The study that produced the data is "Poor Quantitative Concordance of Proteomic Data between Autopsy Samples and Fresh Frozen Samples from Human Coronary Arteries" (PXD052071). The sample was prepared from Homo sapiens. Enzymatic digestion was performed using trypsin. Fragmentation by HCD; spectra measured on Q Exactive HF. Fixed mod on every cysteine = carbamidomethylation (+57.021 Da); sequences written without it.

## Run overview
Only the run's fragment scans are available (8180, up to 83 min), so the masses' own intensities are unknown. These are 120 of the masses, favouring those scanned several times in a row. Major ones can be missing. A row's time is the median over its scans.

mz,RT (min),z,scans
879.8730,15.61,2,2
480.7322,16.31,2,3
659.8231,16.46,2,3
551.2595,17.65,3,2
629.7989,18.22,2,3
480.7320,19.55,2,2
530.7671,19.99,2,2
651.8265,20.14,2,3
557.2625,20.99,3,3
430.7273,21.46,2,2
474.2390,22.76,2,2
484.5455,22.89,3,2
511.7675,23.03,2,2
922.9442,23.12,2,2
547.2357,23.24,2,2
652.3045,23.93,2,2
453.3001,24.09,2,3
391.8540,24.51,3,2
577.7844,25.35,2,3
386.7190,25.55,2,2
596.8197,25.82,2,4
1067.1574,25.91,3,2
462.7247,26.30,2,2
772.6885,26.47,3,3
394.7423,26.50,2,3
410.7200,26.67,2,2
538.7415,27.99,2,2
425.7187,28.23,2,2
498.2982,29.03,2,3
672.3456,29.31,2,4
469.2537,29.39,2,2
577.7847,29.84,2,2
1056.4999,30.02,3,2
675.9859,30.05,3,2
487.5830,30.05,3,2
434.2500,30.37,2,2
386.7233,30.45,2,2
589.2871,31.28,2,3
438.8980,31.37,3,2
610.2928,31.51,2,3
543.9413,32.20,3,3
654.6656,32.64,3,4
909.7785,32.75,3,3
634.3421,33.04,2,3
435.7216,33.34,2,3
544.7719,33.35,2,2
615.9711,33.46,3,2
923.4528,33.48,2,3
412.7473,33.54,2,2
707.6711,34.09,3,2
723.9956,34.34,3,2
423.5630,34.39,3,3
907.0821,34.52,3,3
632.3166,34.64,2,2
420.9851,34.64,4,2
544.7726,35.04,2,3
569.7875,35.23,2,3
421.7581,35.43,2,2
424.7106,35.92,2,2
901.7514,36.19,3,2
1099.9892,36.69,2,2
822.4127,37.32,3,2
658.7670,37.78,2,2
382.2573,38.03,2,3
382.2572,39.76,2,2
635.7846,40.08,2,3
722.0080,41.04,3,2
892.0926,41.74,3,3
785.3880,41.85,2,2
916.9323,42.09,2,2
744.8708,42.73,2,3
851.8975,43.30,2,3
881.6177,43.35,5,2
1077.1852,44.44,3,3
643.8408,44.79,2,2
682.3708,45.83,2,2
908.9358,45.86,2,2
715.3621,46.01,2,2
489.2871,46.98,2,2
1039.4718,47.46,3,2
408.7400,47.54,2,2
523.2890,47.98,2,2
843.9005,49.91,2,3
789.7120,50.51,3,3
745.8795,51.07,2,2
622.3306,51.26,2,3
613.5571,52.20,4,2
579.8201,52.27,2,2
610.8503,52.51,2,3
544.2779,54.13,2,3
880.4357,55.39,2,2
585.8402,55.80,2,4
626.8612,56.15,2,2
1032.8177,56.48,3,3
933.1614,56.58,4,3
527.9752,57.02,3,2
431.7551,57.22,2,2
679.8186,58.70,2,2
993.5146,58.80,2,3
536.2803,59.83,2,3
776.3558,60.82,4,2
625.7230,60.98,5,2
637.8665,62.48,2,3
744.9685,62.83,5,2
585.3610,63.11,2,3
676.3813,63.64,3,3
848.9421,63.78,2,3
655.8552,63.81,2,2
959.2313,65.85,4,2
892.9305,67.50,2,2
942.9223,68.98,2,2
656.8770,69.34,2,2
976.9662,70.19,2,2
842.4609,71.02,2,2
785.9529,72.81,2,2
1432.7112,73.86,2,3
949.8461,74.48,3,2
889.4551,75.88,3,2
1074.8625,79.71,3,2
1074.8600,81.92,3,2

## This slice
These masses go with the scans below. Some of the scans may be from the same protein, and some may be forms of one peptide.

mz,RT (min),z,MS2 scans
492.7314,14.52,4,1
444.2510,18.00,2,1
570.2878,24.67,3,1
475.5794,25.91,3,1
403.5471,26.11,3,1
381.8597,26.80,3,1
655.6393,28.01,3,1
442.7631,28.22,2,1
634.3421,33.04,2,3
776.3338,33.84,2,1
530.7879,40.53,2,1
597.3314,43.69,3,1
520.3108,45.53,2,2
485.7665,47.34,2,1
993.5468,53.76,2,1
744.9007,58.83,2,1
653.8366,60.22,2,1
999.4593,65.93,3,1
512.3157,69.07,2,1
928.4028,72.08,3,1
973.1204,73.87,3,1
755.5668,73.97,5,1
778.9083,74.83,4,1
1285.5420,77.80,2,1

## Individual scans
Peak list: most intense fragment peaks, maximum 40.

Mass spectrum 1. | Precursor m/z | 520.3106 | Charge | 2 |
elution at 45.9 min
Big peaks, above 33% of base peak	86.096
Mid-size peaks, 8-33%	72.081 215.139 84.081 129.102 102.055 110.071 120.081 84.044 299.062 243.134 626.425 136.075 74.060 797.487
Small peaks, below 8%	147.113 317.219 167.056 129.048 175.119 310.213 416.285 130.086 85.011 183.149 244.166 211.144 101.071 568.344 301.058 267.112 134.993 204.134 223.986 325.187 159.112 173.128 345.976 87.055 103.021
Identified fragments: {"72.08": "imm. V", "84.04": "imm. E-H2O", "84.08": "imm. K-NH3", "86.10": "imm. L/I", "87.06": "imm. N", "102.06": "imm. E", "129.10": "y1-H2O", "130.09": "y1-NH3", "147.11": "y1", "183.15": "PI-CO internal", "204.13": "y2", "211.14": "PI internal", "215.14": "a2", "243.13": "b2", "310.21": "PIV internal", "317.22": "y3", "325.19": "NPI internal", "416.29": "y4", "626.43": "y6", "797.49": "y8"}
Best match: LEGNPIVLGK - very strong, 99%

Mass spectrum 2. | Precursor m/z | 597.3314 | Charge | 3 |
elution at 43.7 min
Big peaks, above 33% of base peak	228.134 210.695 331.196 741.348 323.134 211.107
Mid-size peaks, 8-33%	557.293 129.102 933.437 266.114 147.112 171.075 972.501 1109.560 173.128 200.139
Identified fragments: {"129.10": "y1-H2O", "147.11": "y1", "200.14": "a2", "211.11": "b2-NH3", "228.13": "b2", "331.20": "y3", "557.29": "y5", "972.50": "y9", "1109.56": "y10"}
Best match: VQVLLGAHSLSQPEPSK - strong, 90%

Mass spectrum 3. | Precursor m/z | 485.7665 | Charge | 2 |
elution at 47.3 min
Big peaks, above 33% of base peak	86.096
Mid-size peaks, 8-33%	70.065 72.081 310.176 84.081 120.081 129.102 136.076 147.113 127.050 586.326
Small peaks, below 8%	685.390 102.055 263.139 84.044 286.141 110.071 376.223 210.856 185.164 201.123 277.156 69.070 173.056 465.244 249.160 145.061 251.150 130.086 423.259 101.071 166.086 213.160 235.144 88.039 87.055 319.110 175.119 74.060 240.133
Identified fragments: {"72.08": "imm. V", "84.08": "imm. K-NH3", "86.10": "imm. L/I", "88.04": "imm. D", "129.10": "y1-H2O", "130.09": "y1-NH3", "136.08": "imm. Y", "145.06": "a2", "147.11": "y1", "173.06": "b2", "185.16": "IV-CO internal", "213.16": "IV internal", "235.14": "VY-CO internal", "249.16": "YI-CO internal", "263.14": "VY internal", "277.16": "YI internal", "286.14": "b3", "310.18": "y2", "376.22": "IVY internal", "423.26": "y3", "586.33": "y4", "685.39": "y5"}
Best match: GDIVYIYK - very strong, 99%

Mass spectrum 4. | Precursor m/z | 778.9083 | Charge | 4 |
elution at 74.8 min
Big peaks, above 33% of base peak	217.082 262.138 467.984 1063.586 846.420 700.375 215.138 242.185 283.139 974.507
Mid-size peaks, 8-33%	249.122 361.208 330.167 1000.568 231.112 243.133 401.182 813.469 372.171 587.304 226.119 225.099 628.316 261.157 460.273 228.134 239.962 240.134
Identified fragments: {"215.14": "EL-CO internal", "217.08": "b2", "225.10": "SH internal", "228.13": "IN internal", "242.19": "LK internal", "243.13": "EL internal", "261.16": "FL internal", "262.14": "y2", "330.17": "b3", "361.21": "y3", "460.27": "y4", "587.30": "b5", "700.38": "b6", "813.47": "b7", "846.42": "y7", "974.51": "y8"}
Best match: SELKELINNELSHFLEEIKEQEVVDK - strong, 90%

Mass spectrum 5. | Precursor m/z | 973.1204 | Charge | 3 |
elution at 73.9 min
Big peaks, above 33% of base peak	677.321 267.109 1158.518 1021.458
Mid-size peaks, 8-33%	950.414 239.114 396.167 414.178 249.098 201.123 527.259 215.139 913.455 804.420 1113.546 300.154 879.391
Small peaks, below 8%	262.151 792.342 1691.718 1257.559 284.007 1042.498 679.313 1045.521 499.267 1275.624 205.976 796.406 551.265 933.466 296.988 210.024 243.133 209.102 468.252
Identified fragments: {"201.12": "LS internal", "209.10": "HA internal", "215.14": "LT internal", "239.11": "a2", "249.10": "b2-H2O", "267.11": "b2", "300.15": "LDA internal", "396.17": "b3-H2O", "414.18": "b3", "499.27": "a4", "527.26": "b4", "677.32": "y7", "792.34": "y8", "796.41": "b7-H2O", "879.39": "y9", "950.41": "y10", "1021.46": "y11", "1113.55": "b10", "1158.52": "y12", "1257.56": "y13", "1691.72": "y17"}
Best match: HEFLTSVLDALSTDMVHAASDPSSSSGR - strong, 90%

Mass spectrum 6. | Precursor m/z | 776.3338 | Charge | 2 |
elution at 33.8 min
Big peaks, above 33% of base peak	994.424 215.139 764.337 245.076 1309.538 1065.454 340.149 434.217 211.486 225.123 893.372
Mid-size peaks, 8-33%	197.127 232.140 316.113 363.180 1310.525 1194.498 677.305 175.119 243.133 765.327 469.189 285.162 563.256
Identified fragments: {"175.12": "y1", "215.14": "a2", "225.12": "b2-H2O", "232.14": "y2", "243.13": "b2", "245.08": "DE internal", "316.11": "DEA internal", "340.15": "b3-H2O", "363.18": "y3", "434.22": "y4", "469.19": "b4-H2O", "563.26": "y5", "677.31": "y6", "764.34": "y7", "893.37": "y8", "994.42": "y9", "1065.45": "y10", "1194.50": "y11", "1309.54": "y12"}
Best match: ELDEATESNEAMGR - very strong, 99%

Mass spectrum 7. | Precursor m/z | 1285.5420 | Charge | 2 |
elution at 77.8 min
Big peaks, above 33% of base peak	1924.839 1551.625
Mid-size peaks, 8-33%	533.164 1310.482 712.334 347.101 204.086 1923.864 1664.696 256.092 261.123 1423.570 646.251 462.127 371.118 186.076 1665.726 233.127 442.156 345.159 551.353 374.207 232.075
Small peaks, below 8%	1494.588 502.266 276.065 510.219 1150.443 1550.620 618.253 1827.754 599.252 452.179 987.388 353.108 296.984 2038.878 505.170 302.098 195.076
Identified fragments: {"302.10": "b3", "462.13": "b4", "505.17": "a5", "533.16": "b5", "618.25": "a6", "646.25": "b6"}
Best match: ADDCALPYLGAICYCDLFCN[Deamidated]R via the M+2 peak - very weak, 35%; ADDCALPYLGAICYCDLFCNR via the M+3 peak - very weak, 15%; other - weak, 50%

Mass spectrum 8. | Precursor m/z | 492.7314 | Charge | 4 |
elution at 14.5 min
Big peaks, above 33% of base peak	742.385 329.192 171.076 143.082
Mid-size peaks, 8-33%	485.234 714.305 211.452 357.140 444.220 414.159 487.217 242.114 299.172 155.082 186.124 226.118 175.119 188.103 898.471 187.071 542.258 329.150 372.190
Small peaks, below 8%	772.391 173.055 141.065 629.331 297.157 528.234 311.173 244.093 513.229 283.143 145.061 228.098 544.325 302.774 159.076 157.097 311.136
Identified fragments: {"155.08": "b2", "175.12": "y1", "242.11": "b3", "283.14": "b6-NH3++", "311.14": "b4-H2O", "329.15": "b4"}
Best match: GPSSPRRPYQDMEYER - strong, 90%

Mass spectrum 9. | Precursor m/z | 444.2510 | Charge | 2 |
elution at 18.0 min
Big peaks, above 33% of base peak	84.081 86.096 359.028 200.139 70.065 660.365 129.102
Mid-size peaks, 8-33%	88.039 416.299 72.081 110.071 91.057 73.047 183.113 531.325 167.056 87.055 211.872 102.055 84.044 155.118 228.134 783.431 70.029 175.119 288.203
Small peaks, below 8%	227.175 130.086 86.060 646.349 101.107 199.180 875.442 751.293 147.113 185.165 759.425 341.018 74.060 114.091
Identified fragments: {"84.04": "imm. E-H2O", "84.08": "imm. K-NH3", "86.10": "imm. L/I", "87.06": "a1", "88.04": "imm. D", "101.11": "imm. K", "102.06": "imm. E", "129.10": "y1-H2O", "130.09": "y1-NH3", "147.11": "y1", "200.14": "a2", "228.13": "b2", "416.30": "y3", "531.33": "y4", "660.37": "y5"}
Best match: NLEDIRK - weak, 60%; other - weak, 40%

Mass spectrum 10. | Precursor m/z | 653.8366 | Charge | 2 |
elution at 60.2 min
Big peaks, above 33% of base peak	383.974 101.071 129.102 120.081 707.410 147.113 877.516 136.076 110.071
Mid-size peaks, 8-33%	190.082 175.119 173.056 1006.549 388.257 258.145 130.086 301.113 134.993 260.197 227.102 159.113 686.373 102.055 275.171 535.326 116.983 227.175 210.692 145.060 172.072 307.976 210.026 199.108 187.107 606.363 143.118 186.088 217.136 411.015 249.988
Identified fragments: {"101.07": "imm. Q", "102.06": "imm. E", "120.08": "imm. F", "129.10": "y1-H2O", "130.09": "y1-NH3", "145.06": "a2", "147.11": "y1", "173.06": "b2", "258.15": "y2-NH3", "275.17": "y2", "301.11": "b3", "388.26": "y3", "535.33": "y4", "606.36": "y5", "707.41": "y6", "877.52": "y8", "1006.55": "y9"}
Best match: DGQEGITAFLQK - very strong, 99%

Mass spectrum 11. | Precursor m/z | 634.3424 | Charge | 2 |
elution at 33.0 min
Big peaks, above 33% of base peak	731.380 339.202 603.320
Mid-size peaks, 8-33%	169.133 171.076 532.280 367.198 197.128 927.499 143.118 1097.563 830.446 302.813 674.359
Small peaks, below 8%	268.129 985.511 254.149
Identified fragments: {"339.20": "b3", "603.32": "y5", "674.36": "y6"}
Best match: QLPPSAATVNNR - strong, 90%

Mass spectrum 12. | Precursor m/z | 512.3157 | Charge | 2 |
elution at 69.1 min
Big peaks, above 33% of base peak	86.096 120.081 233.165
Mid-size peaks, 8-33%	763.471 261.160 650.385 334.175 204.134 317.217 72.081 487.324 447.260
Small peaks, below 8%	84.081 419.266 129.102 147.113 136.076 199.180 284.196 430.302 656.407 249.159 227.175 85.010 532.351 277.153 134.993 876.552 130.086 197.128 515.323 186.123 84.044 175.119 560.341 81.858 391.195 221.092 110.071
Identified fragments: {"84.08": "imm. K-NH3", "86.10": "imm. L/I", "120.08": "imm. F", "129.10": "y1-H2O", "130.09": "y1-NH3", "136.08": "imm. Y", "147.11": "y1", "186.12": "y2-H2O", "199.18": "LL-CO internal", "204.13": "y2", "221.09": "YG internal", "227.18": "LL internal", "233.17": "a2", "249.16": "LY-CO internal", "261.16": "b2", "277.15": "LY internal", "284.20": "GLL internal", "317.22": "y3", "334.18": "LYG internal", "430.30": "y4", "447.26": "LLYG internal", "487.32": "y5", "650.39": "y6", "763.47": "y7", "876.55": "y8"}
Best match: FLLYGLLGK - very strong, 99%

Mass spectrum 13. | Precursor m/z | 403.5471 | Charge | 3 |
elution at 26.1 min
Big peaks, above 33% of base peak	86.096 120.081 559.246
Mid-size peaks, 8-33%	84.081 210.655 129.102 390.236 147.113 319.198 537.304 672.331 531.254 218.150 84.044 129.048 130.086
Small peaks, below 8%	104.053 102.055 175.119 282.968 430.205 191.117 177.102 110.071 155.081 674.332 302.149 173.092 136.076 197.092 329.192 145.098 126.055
Identified fragments: {"84.04": "imm. E-H2O", "84.08": "imm. K-NH3", "86.10": "imm. L/I", "102.06": "imm. E", "120.08": "imm. F", "129.10": "y1-H2O", "130.09": "y1-NH3", "145.10": "AT-CO internal", "147.11": "y1", "155.08": "AT-H2O internal", "173.09": "AT internal", "218.15": "y2", "319.20": "y3", "390.24": "y4", "430.21": "b4", "531.25": "a5", "537.30": "y5", "559.25": "b5", "672.33": "b6"}
Best match: ASRDEIFATAK - very strong, 99%

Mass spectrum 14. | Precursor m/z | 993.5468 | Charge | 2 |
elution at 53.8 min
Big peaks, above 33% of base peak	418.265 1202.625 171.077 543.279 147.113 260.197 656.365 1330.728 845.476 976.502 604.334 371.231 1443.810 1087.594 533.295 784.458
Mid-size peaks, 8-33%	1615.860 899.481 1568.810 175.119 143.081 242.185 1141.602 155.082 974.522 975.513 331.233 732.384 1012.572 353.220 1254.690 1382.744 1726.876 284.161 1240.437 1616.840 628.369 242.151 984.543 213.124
Identified fragments: {"147.11": "y1", "242.15": "LQ internal", "242.19": "b2", "260.20": "y2", "331.23": "y3", "353.22": "b3-H2O", "371.23": "b3", "418.27": "y4", "533.30": "y5", "543.28": "b5", "604.33": "y6", "628.37": "a6", "656.37": "b6", "732.38": "y7", "784.46": "b7", "845.48": "y8", "899.48": "b8", "974.52": "y9", "984.54": "precursor-H2O++", "1012.57": "b9", "1087.59": "y10", "1141.60": "b10", "1202.63": "y11", "1254.69": "b11", "1330.73": "y12", "1382.74": "b12", "1443.81": "y13", "1568.81": "b14", "1615.86": "y15", "1726.88": "b16"}
Best match: KLEGDLKDLELQADSAIK - strong, 90%

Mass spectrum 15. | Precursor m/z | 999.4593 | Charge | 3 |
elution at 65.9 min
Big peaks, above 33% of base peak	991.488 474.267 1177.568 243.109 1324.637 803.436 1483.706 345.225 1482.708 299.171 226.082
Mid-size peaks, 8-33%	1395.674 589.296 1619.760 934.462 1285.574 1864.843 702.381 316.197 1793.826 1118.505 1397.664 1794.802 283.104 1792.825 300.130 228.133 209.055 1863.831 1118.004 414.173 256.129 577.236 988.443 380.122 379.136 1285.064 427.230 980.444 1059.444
Identified fragments: {"228.13": "IN internal", "243.11": "NQ internal", "299.17": "b3", "300.13": "NQG internal", "345.23": "y3", "427.23": "b4", "474.27": "y4", "589.30": "y5", "702.38": "y6", "934.46": "y8", "991.49": "y9", "1177.57": "y10", "1324.64": "y11", "1395.67": "y12", "1482.71": "y13", "1483.71": "y13 iso1", "1619.76": "y14"}
Best match: AINQGN[Deamidated]YGWQAGNHSAFWGMTLDEGIR via the M+2 peak - weak, 45%; AINQGNYGWQAGN[Deamidated]HSAFWGMTLDEGIR via the M+2 peak - very weak, 25%; AINQGNYGWQ[Deamidated]AGNHSAFWGMTLDEGIR via the M+2 peak - very weak, 15%; other - very weak, 15%

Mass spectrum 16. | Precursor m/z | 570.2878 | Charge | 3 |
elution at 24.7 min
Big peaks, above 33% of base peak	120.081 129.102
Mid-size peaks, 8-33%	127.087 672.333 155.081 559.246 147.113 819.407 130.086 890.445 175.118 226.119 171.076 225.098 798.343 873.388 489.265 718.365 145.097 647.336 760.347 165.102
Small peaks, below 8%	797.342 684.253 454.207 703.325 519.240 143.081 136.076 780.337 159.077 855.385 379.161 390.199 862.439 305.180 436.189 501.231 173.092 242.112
Compared with scan 13, this peptide measures about 500.22 Da heavier. Recurring here: scan 13's b5, b6 and y1. Shifted by that mass: that scan's y2 to 718.37 (y6 here).
Identified fragments: {"120.08": "imm. F", "129.10": "y1-H2O", "130.09": "y1-NH3", "145.10": "AT-CO internal", "147.11": "y1", "155.08": "AT-H2O internal", "159.08": "b2", "173.09": "AT internal", "390.20": "y3", "501.23": "y4-H2O", "519.24": "y4", "559.25": "b5", "647.34": "y5", "672.33": "b6", "718.37": "y6", "819.41": "b7", "862.44": "a8", "890.45": "b8"}
Best match: ASRDEIFATAKENEK - very strong, 99%

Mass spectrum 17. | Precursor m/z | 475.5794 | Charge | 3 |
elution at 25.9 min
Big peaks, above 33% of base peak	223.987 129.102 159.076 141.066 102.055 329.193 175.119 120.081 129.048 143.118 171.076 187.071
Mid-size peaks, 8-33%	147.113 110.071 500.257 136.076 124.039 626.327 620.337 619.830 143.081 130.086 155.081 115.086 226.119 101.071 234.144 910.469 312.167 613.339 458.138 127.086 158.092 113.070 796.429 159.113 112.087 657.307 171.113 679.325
Identified fragments: {"102.06": "imm. E", "112.09": "imm. R-NH3", "158.09": "y1-NH3", "175.12": "y1", "312.17": "y3-NH3", "329.19": "y3", "657.31": "b7"}
Best match: GDLGEKGERGPPGR - weak, 60%; other - weak, 40%

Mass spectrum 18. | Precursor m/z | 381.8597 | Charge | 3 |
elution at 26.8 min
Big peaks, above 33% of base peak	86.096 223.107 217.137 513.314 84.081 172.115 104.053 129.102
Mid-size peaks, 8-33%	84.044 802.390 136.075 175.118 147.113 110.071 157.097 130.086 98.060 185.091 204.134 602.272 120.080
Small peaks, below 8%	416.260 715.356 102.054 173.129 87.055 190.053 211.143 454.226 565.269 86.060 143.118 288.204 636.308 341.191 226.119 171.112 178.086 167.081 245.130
Identified fragments: {"84.08": "imm. K-NH3", "86.10": "imm. L/I", "104.05": "imm. M", "110.07": "imm. H", "129.10": "y1-H2O", "130.09": "y1-NH3", "147.11": "y1", "157.10": "PS-CO internal", "167.08": "PS-H2O internal", "185.09": "PS internal", "204.13": "y2", "211.14": "IP internal", "217.14": "a2", "245.13": "b2", "341.19": "y3", "602.27": "y5", "715.36": "y6", "802.39": "y7"}
Best match: MIPSLCTHGK - very strong, 99%

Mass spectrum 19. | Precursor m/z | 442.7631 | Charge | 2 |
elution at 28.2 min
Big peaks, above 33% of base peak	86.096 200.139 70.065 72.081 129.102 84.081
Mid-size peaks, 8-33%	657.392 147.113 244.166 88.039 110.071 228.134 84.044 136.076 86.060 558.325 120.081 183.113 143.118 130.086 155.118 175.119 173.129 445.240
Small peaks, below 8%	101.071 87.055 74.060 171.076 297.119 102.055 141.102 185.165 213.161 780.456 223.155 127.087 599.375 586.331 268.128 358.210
Identified fragments: {"70.07": "imm. P", "72.08": "imm. V", "84.08": "imm. K-NH3", "86.10": "imm. L/I", "87.06": "a1", "129.10": "y1-H2O", "130.09": "y1-NH3", "147.11": "y1", "185.17": "IV-CO internal", "200.14": "a2", "213.16": "IV internal", "228.13": "b2", "244.17": "y2", "358.21": "y3", "445.24": "y4", "558.33": "y5", "657.39": "y6"}
Best match: NIVLSNPK - very strong, 99%

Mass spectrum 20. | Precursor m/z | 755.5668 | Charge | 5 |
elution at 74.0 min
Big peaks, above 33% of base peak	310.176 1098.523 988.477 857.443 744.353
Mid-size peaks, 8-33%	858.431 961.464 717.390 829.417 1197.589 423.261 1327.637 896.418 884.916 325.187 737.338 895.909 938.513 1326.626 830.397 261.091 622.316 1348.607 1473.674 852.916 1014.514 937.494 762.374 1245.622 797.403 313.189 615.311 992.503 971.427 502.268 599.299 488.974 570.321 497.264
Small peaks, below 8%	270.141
Identified fragments: {"261.09": "ME internal", "310.18": "y2", "313.19": "QAL internal", "325.19": "PVQ internal", "423.26": "y3", "502.27": "KEIM internal", "570.32": "y4", "599.30": "y9++", "615.31": "b6", "717.39": "y5", "737.34": "y11++", "744.35": "b7", "857.44": "b8", "884.92": "y14-NH3++", "895.91": "b16++", "896.42": "b16++ iso1", "961.46": "y7", "988.48": "b9", "1098.52": "y8", "1197.59": "y9", "1245.62": "b11", "1326.63": "y10", "1327.64": "y10 iso1", "1473.67": "y11"}
Best match: LGSNDKEIMKELMEN[Deamidated]GPVQALM[Oxidation]EVHEDFFLYK via the M+2 peak - strong, 85%; other - very weak, 15%

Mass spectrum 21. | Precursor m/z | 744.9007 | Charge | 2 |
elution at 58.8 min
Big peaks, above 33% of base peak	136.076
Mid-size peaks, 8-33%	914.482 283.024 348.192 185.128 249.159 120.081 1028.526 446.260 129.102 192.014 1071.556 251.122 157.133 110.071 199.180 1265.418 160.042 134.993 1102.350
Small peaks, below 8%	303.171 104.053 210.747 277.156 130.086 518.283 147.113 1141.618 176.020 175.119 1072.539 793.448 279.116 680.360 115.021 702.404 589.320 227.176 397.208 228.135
Identified fragments: {"129.10": "y1-H2O", "130.09": "y1-NH3", "136.08": "imm. Y", "147.11": "y1", "157.13": "a2", "185.13": "b2", "228.14": "IN internal", "249.16": "YI-CO internal", "277.16": "YI internal", "348.19": "b3", "397.21": "PDLA internal", "518.28": "y4", "589.32": "y5", "702.40": "y6", "914.48": "y8", "1028.53": "y9", "1141.62": "y10"}
Best match: LAYINPDLALEEK - very strong, 99%

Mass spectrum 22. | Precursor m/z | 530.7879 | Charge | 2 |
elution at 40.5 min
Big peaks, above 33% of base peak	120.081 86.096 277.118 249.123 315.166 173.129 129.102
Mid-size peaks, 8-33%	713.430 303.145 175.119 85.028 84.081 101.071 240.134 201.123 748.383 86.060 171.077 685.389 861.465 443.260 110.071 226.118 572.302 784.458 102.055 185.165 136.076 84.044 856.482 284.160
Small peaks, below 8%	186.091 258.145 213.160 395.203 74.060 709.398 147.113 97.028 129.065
Identified fragments: {"84.04": "imm. E-H2O", "84.08": "imm. K-NH3", "86.10": "imm. L/I", "101.07": "imm. Q", "102.06": "imm. E", "120.08": "imm. F", "185.17": "VI-CO internal", "213.16": "VI internal", "226.12": "PQ internal", "240.13": "EK-H2O internal", "249.12": "a2", "258.15": "EK internal", "277.12": "b2", "315.17": "y3", "443.26": "y4", "572.30": "y5", "685.39": "y6", "784.46": "y7"}
Best match: FEVIEKPQA - very strong, 99%

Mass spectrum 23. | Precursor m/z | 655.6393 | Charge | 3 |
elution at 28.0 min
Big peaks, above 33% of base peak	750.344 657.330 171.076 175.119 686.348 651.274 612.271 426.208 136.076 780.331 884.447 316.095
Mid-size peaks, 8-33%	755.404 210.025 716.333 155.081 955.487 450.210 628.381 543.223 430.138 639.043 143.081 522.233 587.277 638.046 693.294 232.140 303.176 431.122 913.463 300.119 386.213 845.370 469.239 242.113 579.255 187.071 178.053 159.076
Identified fragments: {"175.12": "y1", "232.14": "y2", "386.21": "y4-CH4SO", "450.21": "y4", "469.24": "b8-H2O++", "579.26": "y5", "693.29": "y6", "716.33": "y7-CH4SO", "755.40": "b6", "780.33": "y7", "845.37": "y8-CH4SO", "884.45": "b7", "955.49": "b8"}
Best match: LQRELDEATESNEAM[Oxidation]GR - very strong, 99%

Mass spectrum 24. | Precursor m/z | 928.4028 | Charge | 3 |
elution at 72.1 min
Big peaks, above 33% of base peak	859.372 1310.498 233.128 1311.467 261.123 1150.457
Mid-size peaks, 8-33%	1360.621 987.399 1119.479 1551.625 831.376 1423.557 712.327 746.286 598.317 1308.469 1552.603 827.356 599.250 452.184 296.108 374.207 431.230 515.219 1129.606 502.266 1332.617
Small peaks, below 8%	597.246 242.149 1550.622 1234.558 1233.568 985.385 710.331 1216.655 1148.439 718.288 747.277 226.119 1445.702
Identified fragments: {"242.15": "LGA internal", "374.21": "LPY internal", "431.23": "PYLG internal", "502.27": "PYLGA internal", "515.22": "b5", "597.25": "y4", "710.33": "y5", "718.29": "a7", "746.29": "b7", "831.38": "a8", "859.37": "b8", "985.39": "y7", "1119.48": "b10", "1148.44": "y8", "1308.47": "y9", "1360.62": "b13"}
Best match: GRADDCALPYLGAICYCDLFCN[Deamidated]R via the M+2 peak - moderate, 65%; other - very weak, 35%

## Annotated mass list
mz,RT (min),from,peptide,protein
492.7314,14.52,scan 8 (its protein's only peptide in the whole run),GPSSPRRPYQDMEYER,RBM10 (rests on one peptide)
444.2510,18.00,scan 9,NLEDIRK (uncertain),-
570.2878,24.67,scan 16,ASRDEIFATAKENEK,MYH11
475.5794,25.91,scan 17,GDLGEKGERGPPGR (uncertain),-
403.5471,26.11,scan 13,ASRDEIFATAK,MYH11
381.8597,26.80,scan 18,MIPSLCTHGK,FBN1
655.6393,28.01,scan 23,LQRELDEATESNEAM[Oxidation]GR,MYH11
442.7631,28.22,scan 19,NIVLSNPK,ECHDC3
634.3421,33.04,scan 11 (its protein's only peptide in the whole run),QLPPSAATVNNR,SPATA20 (rests on one peptide)
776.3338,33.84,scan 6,ELDEATESNEAMGR,MYH11
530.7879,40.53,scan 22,FEVIEKPQA,ATP5PF
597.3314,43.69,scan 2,VQVLLGAHSLSQPEPSK,CFD
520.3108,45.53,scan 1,LEGNPIVLGK,OGN
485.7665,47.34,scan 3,GDIVYIYK,SORBS1
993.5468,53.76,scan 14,KLEGDLKDLELQADSAIK,MYH11
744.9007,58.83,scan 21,LAYINPDLALEEK,STIP1
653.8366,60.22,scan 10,DGQEGITAFLQK,ECHDC3
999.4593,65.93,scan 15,AINQGN[Deamidated]YGWQAGNHSAFWGMTLDEGIR via the M+2 peak (uncertain),TINAGL1
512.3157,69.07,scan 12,FLLYGLLGK,TNXB
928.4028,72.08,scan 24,GRADDCALPYLGAICYCDLFCN[Deamidated]R via the M+2 peak (uncertain),"TINAGL1, if the peptide is right"
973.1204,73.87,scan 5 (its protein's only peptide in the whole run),HEFLTSVLDALSTDMVHAASDPSSSSGR,SMOC2 (rests on one peptide)
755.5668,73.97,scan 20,LGSNDKEIMKELMEN[Deamidated]GPVQALM[Oxidation]EVHEDFFLYK via the M+2 peak,TINAGL1
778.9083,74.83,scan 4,SELKELINNELSHFLEEIKEQEVVDK,S100B
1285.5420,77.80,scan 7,ADDCALPYLGAICYCDLFCN[Deamidated]R via the M+2 peak (only a guess),"TINAGL1, if the peptide is right"

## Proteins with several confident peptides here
- Scans 6, 13, 14, 16 and 23: 5 peptides of Myosin-11 (MYH11, P35749). These scans cover residues 1621-1638, 1666-1680 and 1903-1919 of its 1972 residues.
- Scans 10 and 19: 2 peptides of Enoyl-CoA hydratase domain-containing protein 3, mitochondrial (ECHDC3, Q96DC8). These scans cover residues 58-65 and 282-293 of its 303 residues.
- Scans 15 and 20: 2 peptides of Tubulointerstitial nephritis antigen-like (TINAGL1, Q9GZM7). These scans cover residues 149-175 and 346-377 of its 467 residues. Scans 7 and 24 may belong here too.